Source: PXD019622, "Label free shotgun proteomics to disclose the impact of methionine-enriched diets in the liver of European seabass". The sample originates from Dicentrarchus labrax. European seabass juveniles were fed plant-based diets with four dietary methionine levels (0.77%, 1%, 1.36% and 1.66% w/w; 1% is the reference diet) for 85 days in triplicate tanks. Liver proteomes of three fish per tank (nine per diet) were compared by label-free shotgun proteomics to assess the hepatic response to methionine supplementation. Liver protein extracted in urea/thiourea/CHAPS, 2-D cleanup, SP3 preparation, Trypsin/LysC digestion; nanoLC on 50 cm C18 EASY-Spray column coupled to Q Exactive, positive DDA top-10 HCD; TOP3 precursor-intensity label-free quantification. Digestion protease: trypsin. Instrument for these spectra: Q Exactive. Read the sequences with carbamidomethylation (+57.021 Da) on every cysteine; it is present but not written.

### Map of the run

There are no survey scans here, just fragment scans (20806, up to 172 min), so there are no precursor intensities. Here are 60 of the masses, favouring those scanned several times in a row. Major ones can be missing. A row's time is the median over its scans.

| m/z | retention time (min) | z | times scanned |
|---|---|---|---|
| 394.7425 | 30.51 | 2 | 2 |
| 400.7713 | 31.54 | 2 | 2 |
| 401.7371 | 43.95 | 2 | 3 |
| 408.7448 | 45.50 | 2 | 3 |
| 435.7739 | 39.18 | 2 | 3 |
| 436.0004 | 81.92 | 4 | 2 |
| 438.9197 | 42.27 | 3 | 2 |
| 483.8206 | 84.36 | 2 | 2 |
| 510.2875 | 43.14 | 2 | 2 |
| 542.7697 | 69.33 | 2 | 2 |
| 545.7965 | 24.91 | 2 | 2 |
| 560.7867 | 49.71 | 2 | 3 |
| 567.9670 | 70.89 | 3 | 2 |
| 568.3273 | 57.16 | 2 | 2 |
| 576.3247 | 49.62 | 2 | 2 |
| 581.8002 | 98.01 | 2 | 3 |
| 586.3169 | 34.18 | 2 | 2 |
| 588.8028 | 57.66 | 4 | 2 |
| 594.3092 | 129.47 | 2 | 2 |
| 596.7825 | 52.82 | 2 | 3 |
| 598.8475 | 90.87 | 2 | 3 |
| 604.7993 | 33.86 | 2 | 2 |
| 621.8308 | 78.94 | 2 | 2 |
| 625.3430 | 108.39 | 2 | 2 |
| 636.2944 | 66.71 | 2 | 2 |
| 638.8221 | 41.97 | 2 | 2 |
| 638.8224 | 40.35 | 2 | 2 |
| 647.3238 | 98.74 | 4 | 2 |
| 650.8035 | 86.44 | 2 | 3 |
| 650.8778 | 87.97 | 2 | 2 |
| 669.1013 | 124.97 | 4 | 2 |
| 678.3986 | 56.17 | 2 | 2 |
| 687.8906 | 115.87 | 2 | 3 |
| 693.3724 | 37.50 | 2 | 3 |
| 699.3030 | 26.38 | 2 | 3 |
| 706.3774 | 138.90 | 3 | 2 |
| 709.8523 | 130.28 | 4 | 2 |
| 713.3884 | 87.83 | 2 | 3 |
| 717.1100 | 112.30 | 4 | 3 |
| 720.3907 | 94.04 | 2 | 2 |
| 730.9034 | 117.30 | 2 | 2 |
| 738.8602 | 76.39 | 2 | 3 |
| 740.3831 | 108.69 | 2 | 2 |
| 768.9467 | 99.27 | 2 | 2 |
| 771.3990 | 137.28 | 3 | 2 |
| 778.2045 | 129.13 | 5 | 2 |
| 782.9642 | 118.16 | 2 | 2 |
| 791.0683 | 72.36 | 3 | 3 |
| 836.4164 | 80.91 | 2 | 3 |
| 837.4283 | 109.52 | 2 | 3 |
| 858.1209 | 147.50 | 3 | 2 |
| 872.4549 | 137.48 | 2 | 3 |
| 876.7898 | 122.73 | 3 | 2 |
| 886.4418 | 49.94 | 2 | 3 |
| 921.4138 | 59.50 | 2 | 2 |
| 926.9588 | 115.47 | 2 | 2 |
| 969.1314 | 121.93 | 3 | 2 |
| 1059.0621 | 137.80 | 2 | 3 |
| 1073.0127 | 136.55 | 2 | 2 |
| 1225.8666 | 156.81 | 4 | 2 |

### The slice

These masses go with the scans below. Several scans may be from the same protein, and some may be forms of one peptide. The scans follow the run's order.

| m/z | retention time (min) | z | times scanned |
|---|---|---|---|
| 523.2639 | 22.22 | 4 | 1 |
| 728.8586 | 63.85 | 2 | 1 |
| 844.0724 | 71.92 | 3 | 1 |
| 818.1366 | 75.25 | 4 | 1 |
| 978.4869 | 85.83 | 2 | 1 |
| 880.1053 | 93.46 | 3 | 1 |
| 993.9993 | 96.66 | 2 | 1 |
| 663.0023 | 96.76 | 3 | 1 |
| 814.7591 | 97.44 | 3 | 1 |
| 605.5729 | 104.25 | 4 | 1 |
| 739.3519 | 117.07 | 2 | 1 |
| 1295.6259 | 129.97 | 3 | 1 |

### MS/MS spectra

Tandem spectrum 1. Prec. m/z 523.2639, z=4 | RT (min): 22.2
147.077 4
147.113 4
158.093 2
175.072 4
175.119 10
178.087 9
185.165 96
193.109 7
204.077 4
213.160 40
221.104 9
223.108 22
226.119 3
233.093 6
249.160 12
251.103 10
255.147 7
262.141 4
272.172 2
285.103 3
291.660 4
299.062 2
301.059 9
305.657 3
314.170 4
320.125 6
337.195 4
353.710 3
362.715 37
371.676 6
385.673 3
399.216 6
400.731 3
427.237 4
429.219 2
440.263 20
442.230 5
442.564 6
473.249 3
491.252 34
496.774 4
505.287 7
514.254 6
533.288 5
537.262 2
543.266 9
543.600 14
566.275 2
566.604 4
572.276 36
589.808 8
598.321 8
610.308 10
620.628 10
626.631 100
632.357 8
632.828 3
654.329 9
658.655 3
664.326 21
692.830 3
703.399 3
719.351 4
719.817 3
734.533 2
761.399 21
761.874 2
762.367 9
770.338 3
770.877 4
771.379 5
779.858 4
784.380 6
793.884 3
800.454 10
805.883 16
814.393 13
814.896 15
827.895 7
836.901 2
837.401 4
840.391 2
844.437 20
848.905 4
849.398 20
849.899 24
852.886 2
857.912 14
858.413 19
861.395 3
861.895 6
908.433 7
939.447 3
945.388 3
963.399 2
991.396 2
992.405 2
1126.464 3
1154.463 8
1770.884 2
Assigned peaks: 175.119 y(1) +R; 272.172 y(2) +P; 440.263 y(4) +PA; 362.715 y(6)^2 +QR; 427.237 y(7)^2 +E; 505.287 y(8)^2 +R; 337.195 y(8)^3; 598.321 y(10)^2 +GE; 399.216 y(10)^3; 442.230 y(11)^3 +E; 770.877 y(13)^2 +SE; 514.254 y(13)^3; 814.393 y(14)^2 +S; 543.266 y(14)^3; 857.912 y(15)^2 +S; 572.276 y(15)^3; 939.447 y(16)^2 +Y; 626.631 y(16)^3; 664.326 y(17)^3 +L; 213.160 b(2) +VL; 158.093 y(1)-NH3; 255.147 y(2)-NH3; 496.774 y(8)-NH3^2; 589.808 y(10)-NH3^2; 654.329 y(11)-NH3^2; 761.874 y(13)-H2O^2; 762.367 y(13)-NH3^2; 805.883 y(14)-NH3^2; 848.905 y(15)-H2O^2; 849.398 y(15)-NH3^2; 185.165 a(2); 147.077 int SS-CO; 175.072 int SS; 223.108 int YS-CO; 233.093 int YS-H2O; 251.103 int YS; 442.564 y(11)^3 M+1; 543.600 y(14)^3 M+1; 771.379 y(13)^2 M+1; 814.896 y(14)^2 M+1; 849.899 y(15)-NH3^2 M+1; 858.413 y(15)^2 M+1
ID: VLYSSSEEGEREQRPAPR, probability 99%
From: Fibronectin (fn1b, A0A8C4HY70)
Probable co-eluting peptide: HM(ox)EVMINR, 2+, precursor 523.25. Ions: 285.103 b(2); 533.288 y(4); 632.357 y(5); 761.399 y(6); 908.433 y(7)

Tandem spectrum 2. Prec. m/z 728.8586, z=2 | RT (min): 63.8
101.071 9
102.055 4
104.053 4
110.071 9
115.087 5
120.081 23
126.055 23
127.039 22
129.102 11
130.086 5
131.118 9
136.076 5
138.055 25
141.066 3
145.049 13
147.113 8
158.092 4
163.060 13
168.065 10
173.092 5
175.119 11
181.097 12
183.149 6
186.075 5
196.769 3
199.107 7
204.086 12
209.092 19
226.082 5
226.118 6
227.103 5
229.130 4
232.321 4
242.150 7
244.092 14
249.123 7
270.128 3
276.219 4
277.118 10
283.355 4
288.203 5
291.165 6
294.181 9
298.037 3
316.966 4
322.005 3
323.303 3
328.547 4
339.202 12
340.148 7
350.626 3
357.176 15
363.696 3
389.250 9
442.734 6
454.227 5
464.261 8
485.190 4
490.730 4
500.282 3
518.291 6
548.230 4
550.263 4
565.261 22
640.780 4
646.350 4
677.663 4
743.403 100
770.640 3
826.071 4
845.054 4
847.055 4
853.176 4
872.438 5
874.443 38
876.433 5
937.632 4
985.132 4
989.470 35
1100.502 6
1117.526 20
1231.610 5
Assigned peaks: 175.119 y(1) +R; 288.203 y(2) +L; 389.250 y(3) +T; 518.291 y(4) +E; 646.350 y(5) +Q; 743.403 y(6) +P; 874.443 y(7) +M; 989.470 y(8) +D; 1117.526 y(9) +Q; 227.103 b(2) +EP; 158.092 y(1)-NH3; 500.282 y(4)-H2O; 363.696 y(6)-NH3^2; 1100.502 y(9)-NH3; 550.263 y(9)-H2O^2; 209.092 b(2)-H2O; 565.261 b(5)-H2O; 102.055 a(1); 199.107 a(2); 226.118 int PQ; 242.150 int IQ; 244.092 int QD; 339.202 int PIQ; 357.176 int IQD; 454.227 int PIQD; 101.071 Q immonium; 104.053 M immonium
ID: EPIQDMPQETLR, probability 99%
From: phosphoinositide 5-phosphatase (A0A8C4F5I7)

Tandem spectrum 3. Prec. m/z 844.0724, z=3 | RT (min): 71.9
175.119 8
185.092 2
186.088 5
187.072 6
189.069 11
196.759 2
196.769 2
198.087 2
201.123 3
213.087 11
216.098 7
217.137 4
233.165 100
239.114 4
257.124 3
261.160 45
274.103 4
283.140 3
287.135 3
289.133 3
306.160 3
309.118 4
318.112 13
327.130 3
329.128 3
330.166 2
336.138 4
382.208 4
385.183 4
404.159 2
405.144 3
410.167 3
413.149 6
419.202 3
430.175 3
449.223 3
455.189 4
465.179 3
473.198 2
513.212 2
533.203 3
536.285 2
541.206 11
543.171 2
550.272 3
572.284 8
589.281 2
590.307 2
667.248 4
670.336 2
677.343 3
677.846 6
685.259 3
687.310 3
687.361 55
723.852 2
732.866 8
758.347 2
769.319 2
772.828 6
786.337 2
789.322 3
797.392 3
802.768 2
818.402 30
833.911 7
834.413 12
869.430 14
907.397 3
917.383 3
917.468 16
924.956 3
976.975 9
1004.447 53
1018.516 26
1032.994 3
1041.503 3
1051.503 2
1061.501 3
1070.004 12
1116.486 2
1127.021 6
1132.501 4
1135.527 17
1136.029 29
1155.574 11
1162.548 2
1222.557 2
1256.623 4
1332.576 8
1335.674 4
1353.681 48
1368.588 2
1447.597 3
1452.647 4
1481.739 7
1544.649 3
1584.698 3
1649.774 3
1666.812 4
Assigned peaks: 175.119 y(1) +R; 306.160 y(2) +M; 590.307 y(5) +GQV; 687.361 y(6) +P; 818.402 y(7) +M; 917.468 y(8) +V; 1018.516 y(9) +T; 1155.574 y(10) +H; 1256.623 y(11) +T; 1353.681 y(12) +P; 677.343 y(12)^2; 1481.739 y(13) +Q; 1666.812 y(15) +GQ; 833.911 y(15)^2; 869.430 y(16)^2 +A; 976.975 y(18)^2 +SQ; 1041.503 y(19)^2 +E; 1070.004 y(20)^2 +G; 1135.527 y(21)^2 +M; 261.160 b(2) +FI; 449.223 b(4) +MG; 289.133 y(2)-NH3; 670.336 y(6)-NH3; 1335.674 y(12)-H2O; 1649.774 y(15)-NH3; 1061.501 y(20)-NH3^2; 1127.021 y(21)-NH3^2; 233.165 a(2); 186.088 int GQ; 187.072 int GE; 189.069 int MG; 198.087 int SQ-H2O; 201.123 int TV; 216.098 int SQ; 239.114 int TH; 257.124 int QQ; 274.103 int GES; 283.140 int PGQ; 287.135 int SQA; 318.112 int MGE; 382.208 int PGQV; 385.183 int QAGQ; 405.144 int MGES; 536.285 int PTHTV; 834.413 y(15)^2 M+1; 1136.029 y(21)^2 M+1
ID: FIMGESQAGQQPTHTVMPGQVMR, probability 99%
From: Gephyrin (A0A8C4EKL2)

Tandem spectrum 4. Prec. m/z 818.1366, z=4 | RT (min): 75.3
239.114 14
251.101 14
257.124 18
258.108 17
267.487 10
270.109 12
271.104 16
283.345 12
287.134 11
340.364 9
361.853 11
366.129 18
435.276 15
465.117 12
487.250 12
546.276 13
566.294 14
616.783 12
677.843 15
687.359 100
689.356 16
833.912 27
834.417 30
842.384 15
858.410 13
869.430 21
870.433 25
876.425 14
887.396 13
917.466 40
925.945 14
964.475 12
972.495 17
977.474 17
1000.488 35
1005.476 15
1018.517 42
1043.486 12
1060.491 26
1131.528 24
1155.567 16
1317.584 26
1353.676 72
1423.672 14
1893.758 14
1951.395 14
Relative to scan 3, this peptide measures about 739.32 Da heavier. The peaks in common include scan 3's y(6), y(8), y(9), y(10), y(12), y(15)^2 and y(16)^2. Moved by the same mass: scan 3's b(2) to 1000.488 (b(10) here).
Assigned peaks: 687.359 y(6); 917.466 y(8) +VM; 1018.517 y(9) +T; 1155.567 y(10) +H; 1353.676 y(12) +PT; 833.912 y(15)^2 +GQQ; 869.430 y(16)^2 +A; 258.108 b(3) +AAD; 887.396 b(9); 1000.488 b(10) +I; 1131.528 b(11) +M; 1317.584 b(13) +GE; 972.495 a(10); 239.114 int TH; 257.124 int QQ; 270.109 int DGP; 287.134 int SQA; 834.417 y(15)^2 M+1
ID: AADGPGDRFIMGESQAGQQPTHTVMPGQVMR, probability 90%
From: Gephyrin (A0A8C4EKL2)

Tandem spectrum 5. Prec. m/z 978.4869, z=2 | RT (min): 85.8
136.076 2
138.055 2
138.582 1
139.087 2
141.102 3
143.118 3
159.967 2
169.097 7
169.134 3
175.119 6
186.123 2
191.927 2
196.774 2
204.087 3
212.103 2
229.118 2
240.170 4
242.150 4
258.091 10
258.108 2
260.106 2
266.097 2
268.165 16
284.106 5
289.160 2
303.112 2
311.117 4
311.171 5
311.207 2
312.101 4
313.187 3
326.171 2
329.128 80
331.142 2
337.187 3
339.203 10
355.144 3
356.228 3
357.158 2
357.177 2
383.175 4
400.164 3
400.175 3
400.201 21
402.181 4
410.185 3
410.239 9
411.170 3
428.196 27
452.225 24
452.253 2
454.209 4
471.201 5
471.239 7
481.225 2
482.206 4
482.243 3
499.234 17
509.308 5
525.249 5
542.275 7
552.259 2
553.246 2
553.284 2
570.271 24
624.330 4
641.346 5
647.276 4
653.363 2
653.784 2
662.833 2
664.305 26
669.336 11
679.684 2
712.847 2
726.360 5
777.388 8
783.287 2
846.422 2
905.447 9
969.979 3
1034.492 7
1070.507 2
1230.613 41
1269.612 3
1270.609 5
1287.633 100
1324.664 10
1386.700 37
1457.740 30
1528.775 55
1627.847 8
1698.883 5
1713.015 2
Assigned peaks: 175.119 y(1) +R; 289.160 y(2) +N; 452.225 y(3) +Y; 664.305 y(5) +PD; 777.388 y(6) +L; 905.447 y(7) +Q; 1034.492 y(8) +E; 1230.613 y(10) +PV; 1287.633 y(11) +G; 1386.700 y(12) +V; 1457.740 y(13) +A; 1528.775 y(14) +A; 1627.847 y(15) +V; 1698.883 y(16) +A; 258.091 b(2) +CP; 329.128 b(3) +A; 428.196 b(4) +V; 499.234 b(5) +A; 570.271 b(6) +A; 669.336 b(7) +V; 726.360 b(8) +G; 647.276 y(5)-NH3; 1269.612 y(11)-H2O; 1270.609 y(11)-NH3; 311.117 b(3)-H2O; 410.185 b(4)-H2O; 481.225 b(5)-H2O; 552.259 b(6)-H2O; 400.201 a(4); 471.239 a(5); 542.275 a(6); 641.346 a(7); 969.979 precursor-NH3^2; 141.102 int PA-CO; 169.097 int PA; 229.118 int VE; 242.150 int QL; 258.108 int EQ; 268.165 int PAV; 313.187 int AVAA; 326.171 int PVE; 339.203 int QLP; 357.177 int VEQ; 410.239 int PAVAA; 509.308 int PAVAAV; 136.076 Y immonium
ID: CPAVAAVGPVEQLPDYNR, probability 99%
From: Mitochondrial-processing peptidase subunit beta (QCR1, E6ZFV8)

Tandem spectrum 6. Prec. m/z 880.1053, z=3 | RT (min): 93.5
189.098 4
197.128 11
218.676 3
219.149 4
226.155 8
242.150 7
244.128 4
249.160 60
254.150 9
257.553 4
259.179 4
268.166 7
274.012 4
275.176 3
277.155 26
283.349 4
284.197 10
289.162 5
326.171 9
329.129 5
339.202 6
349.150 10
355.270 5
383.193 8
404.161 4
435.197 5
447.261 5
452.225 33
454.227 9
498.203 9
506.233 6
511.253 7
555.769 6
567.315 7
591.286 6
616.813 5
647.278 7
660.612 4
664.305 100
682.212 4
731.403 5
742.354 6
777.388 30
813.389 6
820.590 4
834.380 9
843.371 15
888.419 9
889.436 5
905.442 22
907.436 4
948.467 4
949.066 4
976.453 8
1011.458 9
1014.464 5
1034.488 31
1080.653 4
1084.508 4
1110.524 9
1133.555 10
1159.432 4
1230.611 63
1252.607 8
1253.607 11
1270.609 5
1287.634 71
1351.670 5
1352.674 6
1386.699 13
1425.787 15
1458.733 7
Relative to scan 5, the neutral mass is about 682.33 Da heavier. Recurring here: that scan's y(3), y(5), y(6), y(7), y(8), y(10), y(11) and y(12). Shifted by that mass: scan 5's b(3) to 1011.458 (b(8) here), b(4) to 1110.524 (b(9) here), b(6) to 1252.607 (b(11) here), b(7) to 1351.670 (b(12) here).
Assigned peaks: 289.162 y(2) +NR; 452.225 y(3) +Y; 664.305 y(5) +PD; 777.388 y(6) +L; 905.442 y(7) +Q; 1034.488 y(8) +E; 1133.555 y(9) +V; 1230.611 y(10) +P; 1287.634 y(11) +G; 1386.699 y(12) +V; 277.155 b(2) +YI; 843.371 b(6); 1011.458 b(8) +PA; 506.233 b(8)^2; 1110.524 b(9) +V; 555.769 b(9)^2; 591.286 b(10)^2 +A; 1252.607 b(11) +A; 1351.670 b(12) +V; 435.197 y(3)-NH3; 647.278 y(5)-NH3; 888.419 y(7)-NH3; 1270.609 y(11)-NH3; 249.160 a(2); 197.128 int PV; 242.150 int QL; 244.128 int DK; 254.150 int VGP; 268.166 int PAV; 326.171 int PVE; 329.129 int CPA; 339.202 int QLP; 383.193 int GPVE; 404.161 int DKC; 454.227 int PVEQ; 567.315 int PVEQL; 1253.607 b(11) M+1; 1352.674 b(12) M+1
ID: YIYDKCPAVAAVGPVEQLPDYNR, probability 99%
From: Mitochondrial-processing peptidase subunit beta (QCR1, E6ZFV8)

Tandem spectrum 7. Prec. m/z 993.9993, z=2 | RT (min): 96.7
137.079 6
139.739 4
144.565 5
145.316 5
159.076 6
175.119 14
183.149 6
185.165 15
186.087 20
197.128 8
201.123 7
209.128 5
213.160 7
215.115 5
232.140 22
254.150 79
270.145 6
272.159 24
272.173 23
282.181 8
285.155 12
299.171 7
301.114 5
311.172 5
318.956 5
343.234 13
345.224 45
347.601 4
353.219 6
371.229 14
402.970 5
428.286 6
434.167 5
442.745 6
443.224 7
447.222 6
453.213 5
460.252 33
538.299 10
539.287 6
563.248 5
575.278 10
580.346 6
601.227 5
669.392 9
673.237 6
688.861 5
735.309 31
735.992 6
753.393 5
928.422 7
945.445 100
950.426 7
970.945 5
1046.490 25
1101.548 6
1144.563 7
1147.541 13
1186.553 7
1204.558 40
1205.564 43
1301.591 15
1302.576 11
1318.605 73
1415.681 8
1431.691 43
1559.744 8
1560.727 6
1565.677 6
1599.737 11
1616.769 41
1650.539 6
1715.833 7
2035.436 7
Assigned peaks: 175.119 y(1) +R; 232.140 y(2) +G; 345.224 y(3) +I; 460.252 y(4) +D; 575.278 y(5) +D; 735.309 y(6) +C; 945.445 y(8) +PI; 1046.490 y(9) +T; 1147.541 y(10) +T; 1204.558 y(11) +G; 1318.605 y(12) +N; 1431.691 y(13) +L; 1559.744 y(14) +Q; 1616.769 y(15) +G; 1715.833 y(16) +V; 159.076 b(2) +AS; 272.159 b(3) +L; 371.229 b(4) +V; 669.392 b(7) +GQL; 215.115 y(2)-NH3; 443.224 y(4)-NH3; 928.422 y(8)-NH3; 1186.553 y(11)-H2O; 1599.737 y(15)-NH3; 254.150 b(3)-H2O; 353.219 b(4)-H2O; 538.299 b(6)-H2O; 539.287 b(6)-NH3; 343.234 a(4); 185.165 int LV-CO; 186.087 int GQ; 201.123 int SL; 213.160 int LV; 285.155 int VGQ; 299.171 int GQL; 601.227 int PICDD; 1205.564 y(11) M+1
ID: ASLVGQLNGTTPICDDIGR, probability 99%
From: Mitochondrial-processing peptidase subunit beta (QCR1, E6ZFV8)

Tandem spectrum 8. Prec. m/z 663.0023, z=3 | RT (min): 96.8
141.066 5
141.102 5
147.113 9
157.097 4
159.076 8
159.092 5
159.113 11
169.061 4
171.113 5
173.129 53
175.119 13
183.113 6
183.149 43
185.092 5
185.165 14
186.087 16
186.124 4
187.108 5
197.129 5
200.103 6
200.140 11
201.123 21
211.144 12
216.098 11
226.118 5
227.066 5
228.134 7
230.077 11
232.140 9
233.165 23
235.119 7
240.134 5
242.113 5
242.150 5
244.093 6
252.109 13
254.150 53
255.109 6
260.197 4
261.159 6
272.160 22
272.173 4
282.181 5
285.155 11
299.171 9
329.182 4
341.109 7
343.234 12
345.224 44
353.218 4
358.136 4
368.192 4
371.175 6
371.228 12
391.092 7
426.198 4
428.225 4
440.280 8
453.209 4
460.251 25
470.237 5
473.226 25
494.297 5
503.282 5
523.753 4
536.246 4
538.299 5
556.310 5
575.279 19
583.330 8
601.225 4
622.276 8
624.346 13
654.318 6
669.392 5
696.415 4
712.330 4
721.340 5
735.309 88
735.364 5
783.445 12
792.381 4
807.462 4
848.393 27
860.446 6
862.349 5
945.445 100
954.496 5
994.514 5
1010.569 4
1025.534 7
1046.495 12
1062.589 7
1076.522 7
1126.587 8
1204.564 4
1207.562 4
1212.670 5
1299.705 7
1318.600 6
Same neutral mass as scan 7, at another charge and at about the same time. Shared peaks include scan 7's y(3), y(4), y(5), y(6), y(8), y(9), y(11) and y(12).
Assigned peaks: 175.119 y(1) +R; 232.140 y(2) +G; 345.224 y(3) +I; 460.251 y(4) +D; 575.279 y(5) +D; 735.309 y(6) +C; 848.393 y(7) +I; 945.445 y(8) +P; 473.226 y(8)^2; 1046.495 y(9) +T; 523.753 y(9)^2; 1204.564 y(11) +GT; 1318.600 y(12) +N; 159.076 b(2) +AS; 272.160 b(3) +L; 371.228 b(4) +V; 556.310 b(6) +GQ; 669.392 b(7) +L; 141.066 b(2)-H2O; 254.150 b(3)-H2O; 353.218 b(4)-H2O; 538.299 b(6)-H2O; 1025.534 b(11)-NH3; 343.234 a(4); 157.097 int VG; 171.113 int IG; 173.129 int SL-CO; 183.113 int SL-H2O; 183.149 int PI-CO; 186.087 int GQ; 200.140 int LN-CO; 201.123 int SL; 211.144 int PI; 228.134 int LN; 242.150 int QL; 285.155 int VGQ; 299.171 int GQL; 371.175 int PIC; 391.092 int CDD; 601.225 int PICDD
ID: ASLVGQLNGTTPICDDIGR, probability 99%
From: Mitochondrial-processing peptidase subunit beta (QCR1, E6ZFV8)
Probable co-eluting peptide: FIQDNIFGICPHMTDDNKDQLK, 4+, precursor 663.06. Ions: 147.113 y(1); 260.197 y(2); 261.159 b(2); 503.282 y(4); 860.446 y(7); 1076.522 y(9); 1207.562 y(10)

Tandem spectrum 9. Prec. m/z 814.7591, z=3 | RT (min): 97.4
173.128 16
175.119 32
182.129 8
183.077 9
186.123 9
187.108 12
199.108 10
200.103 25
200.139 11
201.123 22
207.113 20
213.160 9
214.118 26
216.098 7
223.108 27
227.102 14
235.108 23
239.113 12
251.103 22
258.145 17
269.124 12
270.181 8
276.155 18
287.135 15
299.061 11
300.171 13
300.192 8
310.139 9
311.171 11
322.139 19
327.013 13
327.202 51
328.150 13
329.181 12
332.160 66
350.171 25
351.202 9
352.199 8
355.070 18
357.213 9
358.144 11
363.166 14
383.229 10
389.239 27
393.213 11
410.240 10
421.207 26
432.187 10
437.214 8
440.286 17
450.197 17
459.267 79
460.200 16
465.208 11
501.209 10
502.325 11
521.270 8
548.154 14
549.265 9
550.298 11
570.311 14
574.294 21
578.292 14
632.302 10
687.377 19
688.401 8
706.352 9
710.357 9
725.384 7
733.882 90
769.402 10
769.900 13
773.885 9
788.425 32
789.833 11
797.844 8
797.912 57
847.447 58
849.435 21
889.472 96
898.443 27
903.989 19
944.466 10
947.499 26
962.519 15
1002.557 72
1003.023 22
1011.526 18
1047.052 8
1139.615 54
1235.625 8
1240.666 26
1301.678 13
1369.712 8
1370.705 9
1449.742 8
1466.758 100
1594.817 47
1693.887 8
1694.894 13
Assigned peaks: 175.119 y(1) +R; 459.267 y(4) +NGL; 574.294 y(5) +D; 687.377 y(6) +L; 788.425 y(7) +T; 889.472 y(8) +T; 1002.557 y(9) +L; 1139.615 y(10) +H; 570.311 y(10)^2; 1240.666 y(11) +T; 1369.712 y(12) +E; 1466.758 y(13) +P; 733.882 y(13)^2; 769.402 y(14)^2 +A; 1594.817 y(15) +G; 797.912 y(15)^2; 1693.887 y(16) +V; 847.447 y(16)^2; 903.989 y(17)^2 +L; 947.499 y(18)^2 +S; 1011.526 y(19)^2 +Q; 1047.052 y(20)^2 +A; 187.108 b(2) +VS; 350.171 b(3) +Y; 421.207 b(4) +A; 549.265 b(5) +Q; 1449.742 y(13)-NH3; 1003.023 y(19)-NH3^2; 332.160 b(3)-H2O; 393.213 a(4); 521.270 a(5); 173.128 int SL-CO; 199.108 int PE-CO; 200.103 int AQ; 201.123 int SL; 207.113 int YA-CO; 213.160 int LV; 216.098 int QS; 223.108 int SY-CO; 227.102 int PE; 235.108 int YA; 239.113 int TH; 251.103 int SY; 269.124 int AQS-H2O; 270.181 int LVG; 287.135 int AQS; 300.192 int SLV; 310.139 int PET-H2O; 311.171 int QSL-H2O; 322.139 int SYA; 328.150 int PET; 329.181 int QSL; 352.199 int THL; 357.213 int SLVG; 363.166 int YAQ; 450.197 int SYAQ; 465.208 int PETH; 578.292 int PETHL; 769.900 y(14)^2 M+1; 1370.705 y(12) M+1; 1694.894 y(16) M+1
ID: VSYAQSLVGAPETHLTTLDNGLR, probability 99%
From: Mitochondrial-processing peptidase subunit beta (QCR1, E6ZFV8)

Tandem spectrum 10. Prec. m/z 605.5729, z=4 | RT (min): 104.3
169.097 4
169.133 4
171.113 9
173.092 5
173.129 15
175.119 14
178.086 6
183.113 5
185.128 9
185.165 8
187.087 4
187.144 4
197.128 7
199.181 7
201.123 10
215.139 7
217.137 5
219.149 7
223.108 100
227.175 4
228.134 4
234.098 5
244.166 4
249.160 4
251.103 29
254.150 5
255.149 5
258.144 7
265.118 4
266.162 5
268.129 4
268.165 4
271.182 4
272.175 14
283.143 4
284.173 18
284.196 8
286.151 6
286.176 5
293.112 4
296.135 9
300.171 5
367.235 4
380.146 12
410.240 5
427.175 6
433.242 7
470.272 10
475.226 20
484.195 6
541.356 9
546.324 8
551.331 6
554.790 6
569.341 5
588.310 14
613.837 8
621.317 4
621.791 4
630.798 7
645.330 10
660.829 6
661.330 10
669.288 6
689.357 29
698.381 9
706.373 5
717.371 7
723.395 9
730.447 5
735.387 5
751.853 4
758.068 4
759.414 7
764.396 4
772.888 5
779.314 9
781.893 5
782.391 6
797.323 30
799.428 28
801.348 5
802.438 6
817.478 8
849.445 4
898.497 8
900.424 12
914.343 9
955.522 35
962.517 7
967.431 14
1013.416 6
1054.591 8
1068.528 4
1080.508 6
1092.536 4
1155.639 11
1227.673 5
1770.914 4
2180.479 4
Assigned peaks: 284.173 y(2) +HK; 470.272 y(4) +SV; 569.341 y(5) +V; 698.381 y(6) +E; 799.428 y(7) +T; 898.497 y(8) +V; 300.171 y(8)^3; 955.522 y(9) +G; 1054.591 y(10) +V; 1155.639 y(11) +T; 613.837 y(12)^2 +A; 296.135 b(3) +GTH; 427.175 b(4) +M; 484.195 b(5) +G; 797.323 b(8) +PSE; 967.431 b(10) +IG; 1080.508 b(11) +L; 266.162 y(2)-H2O; 551.331 y(5)-H2O; 779.314 b(8)-H2O; 258.144 int TVG; 268.165 int LAT-H2O; 284.196 int IGL; 286.176 int LAT
ID: GTHMGPSEIGLLATVGVTEVSVHK, probability 99%
From: Gephyrin (A0A8C4EKL2)

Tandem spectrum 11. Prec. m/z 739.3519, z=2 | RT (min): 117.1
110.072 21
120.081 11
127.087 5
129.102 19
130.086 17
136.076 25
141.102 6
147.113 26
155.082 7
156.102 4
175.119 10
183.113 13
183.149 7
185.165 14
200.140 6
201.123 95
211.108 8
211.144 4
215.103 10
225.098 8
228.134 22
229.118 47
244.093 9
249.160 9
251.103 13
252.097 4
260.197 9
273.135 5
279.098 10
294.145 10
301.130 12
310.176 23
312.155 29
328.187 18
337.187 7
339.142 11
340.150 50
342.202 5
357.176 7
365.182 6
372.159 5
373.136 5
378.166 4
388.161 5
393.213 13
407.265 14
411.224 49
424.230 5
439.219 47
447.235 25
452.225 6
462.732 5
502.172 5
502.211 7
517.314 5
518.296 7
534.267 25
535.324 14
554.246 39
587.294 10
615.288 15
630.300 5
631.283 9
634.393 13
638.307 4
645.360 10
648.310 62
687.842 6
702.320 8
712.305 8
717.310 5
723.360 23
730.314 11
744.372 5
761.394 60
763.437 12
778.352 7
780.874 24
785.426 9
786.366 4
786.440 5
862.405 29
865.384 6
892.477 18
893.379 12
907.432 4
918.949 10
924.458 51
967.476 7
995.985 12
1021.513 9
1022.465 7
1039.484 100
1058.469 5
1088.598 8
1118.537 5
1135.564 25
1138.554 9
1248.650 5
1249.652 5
Assigned peaks: 147.113 y(1) +K; 310.176 y(2) +Y; 447.235 y(3) +H; 534.267 y(4) +S; 648.310 y(5) +N; 761.394 y(6) +I; 924.458 y(7) +Y; 462.732 y(7)^2; 1039.484 y(8) +D; 1138.554 y(9) +V; 340.150 b(3) +(pyro)-QDL; 439.219 b(4) +V; 554.246 b(5) +D; 717.310 b(6) +Y; 129.102 y(1)-H2O; 130.086 y(1)-NH3; 630.300 y(5)-H2O; 631.283 y(5)-NH3; 744.372 y(6)-NH3; 907.432 y(7)-NH3; 1022.465 y(8)-NH3; 312.155 a(3); 411.224 a(4); 200.140 int IN-CO; 201.123 int DL-CO; 215.103 int VD; 225.098 int SH; 228.134 int IN; 229.118 int DL; 251.103 int DY-CO; 273.135 int HY-CO; 279.098 int DY; 301.130 int HY; 328.187 int DLV; 339.142 int NSH; 378.166 int VDY; 388.161 int SHY; 452.225 int INSH; 110.072 H immonium; 136.076 Y immonium
ID: (pyro)-QDLVDYINSHYK, probability 99%
From: Mitochondrial-processing peptidase subunit beta (QCR1, E6ZFV8)

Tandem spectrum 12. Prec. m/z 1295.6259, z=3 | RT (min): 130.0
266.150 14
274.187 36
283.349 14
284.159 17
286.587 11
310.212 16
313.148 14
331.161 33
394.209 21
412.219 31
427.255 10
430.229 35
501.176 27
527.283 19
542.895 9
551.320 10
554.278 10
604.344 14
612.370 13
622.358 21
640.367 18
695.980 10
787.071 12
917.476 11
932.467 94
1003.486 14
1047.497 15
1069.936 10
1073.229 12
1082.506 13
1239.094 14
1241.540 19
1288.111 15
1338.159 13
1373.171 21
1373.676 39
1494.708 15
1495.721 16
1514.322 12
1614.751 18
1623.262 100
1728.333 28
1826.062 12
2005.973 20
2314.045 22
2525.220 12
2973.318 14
Assigned peaks: 274.187 y(2) +VR; 932.467 y(8); 1047.497 y(9) +D; 1288.111 y(22)^2; 1373.171 y(24)^2 +AV; 1494.708 y(27)^2 +GAD; 1623.262 y(29)^2 +PC; 1728.333 y(31)^2 +PI; 430.229 b(5); 527.283 b(6) +P; 640.367 b(7) +I; 1614.751 y(29)-NH3^2; 284.159 b(3)-H2O; 412.219 b(5)-H2O; 622.358 b(7)-H2O; 612.370 a(7); 331.161 int TTGA; 501.176 int PCGAD; 1373.676 y(24)^2 M+1
ID: VTTGAPIPCGADAVVQVEDTELLRESEDGTEELEVR, probability 90%
From: Gephyrin (A0A8C4EKL2)

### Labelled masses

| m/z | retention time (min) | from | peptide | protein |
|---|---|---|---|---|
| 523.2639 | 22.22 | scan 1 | VLYSSSEEGEREQRPAPR | fn1b |
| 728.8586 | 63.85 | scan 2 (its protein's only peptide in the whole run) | EPIQDMPQETLR | phosphoinositide 5-phosphatase (A0A8C4F5I7) (rests on one peptide) |
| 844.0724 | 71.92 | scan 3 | FIMGESQAGQQPTHTVMPGQVMR | Gephyrin (A0A8C4EKL2) |
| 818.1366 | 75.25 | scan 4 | AADGPGDRFIMGESQAGQQPTHTVMPGQVMR | Gephyrin (A0A8C4EKL2) |
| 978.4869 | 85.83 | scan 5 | CPAVAAVGPVEQLPDYNR | QCR1 |
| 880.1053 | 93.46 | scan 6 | YIYDKCPAVAAVGPVEQLPDYNR | QCR1 |
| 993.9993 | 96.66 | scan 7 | ASLVGQLNGTTPICDDIGR | QCR1 |
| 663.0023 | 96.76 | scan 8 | ASLVGQLNGTTPICDDIGR | QCR1 |
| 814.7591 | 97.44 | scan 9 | VSYAQSLVGAPETHLTTLDNGLR | QCR1 |
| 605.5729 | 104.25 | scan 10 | GTHMGPSEIGLLATVGVTEVSVHK | Gephyrin (A0A8C4EKL2) |
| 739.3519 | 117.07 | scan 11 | (pyro)-QDLVDYINSHYK | QCR1 |
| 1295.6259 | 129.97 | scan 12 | VTTGAPIPCGADAVVQVEDTELLRESEDGTEELEVR | Gephyrin (A0A8C4EKL2) |

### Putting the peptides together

- Scans 3, 4, 10 and 12: 4 peptides of Gephyrin (A0A8C4EKL2). These scans cover residues 451-517 and 545-568 of its 840 residues.
- Scans 5, 6, 7, 8, 9 and 11: 5 peptides of Mitochondrial-processing peptidase subunit beta (QCR1, E6ZFV8). These scans cover residues 34-56, 212-223, 395-413 and 446-468 of its 478 residues.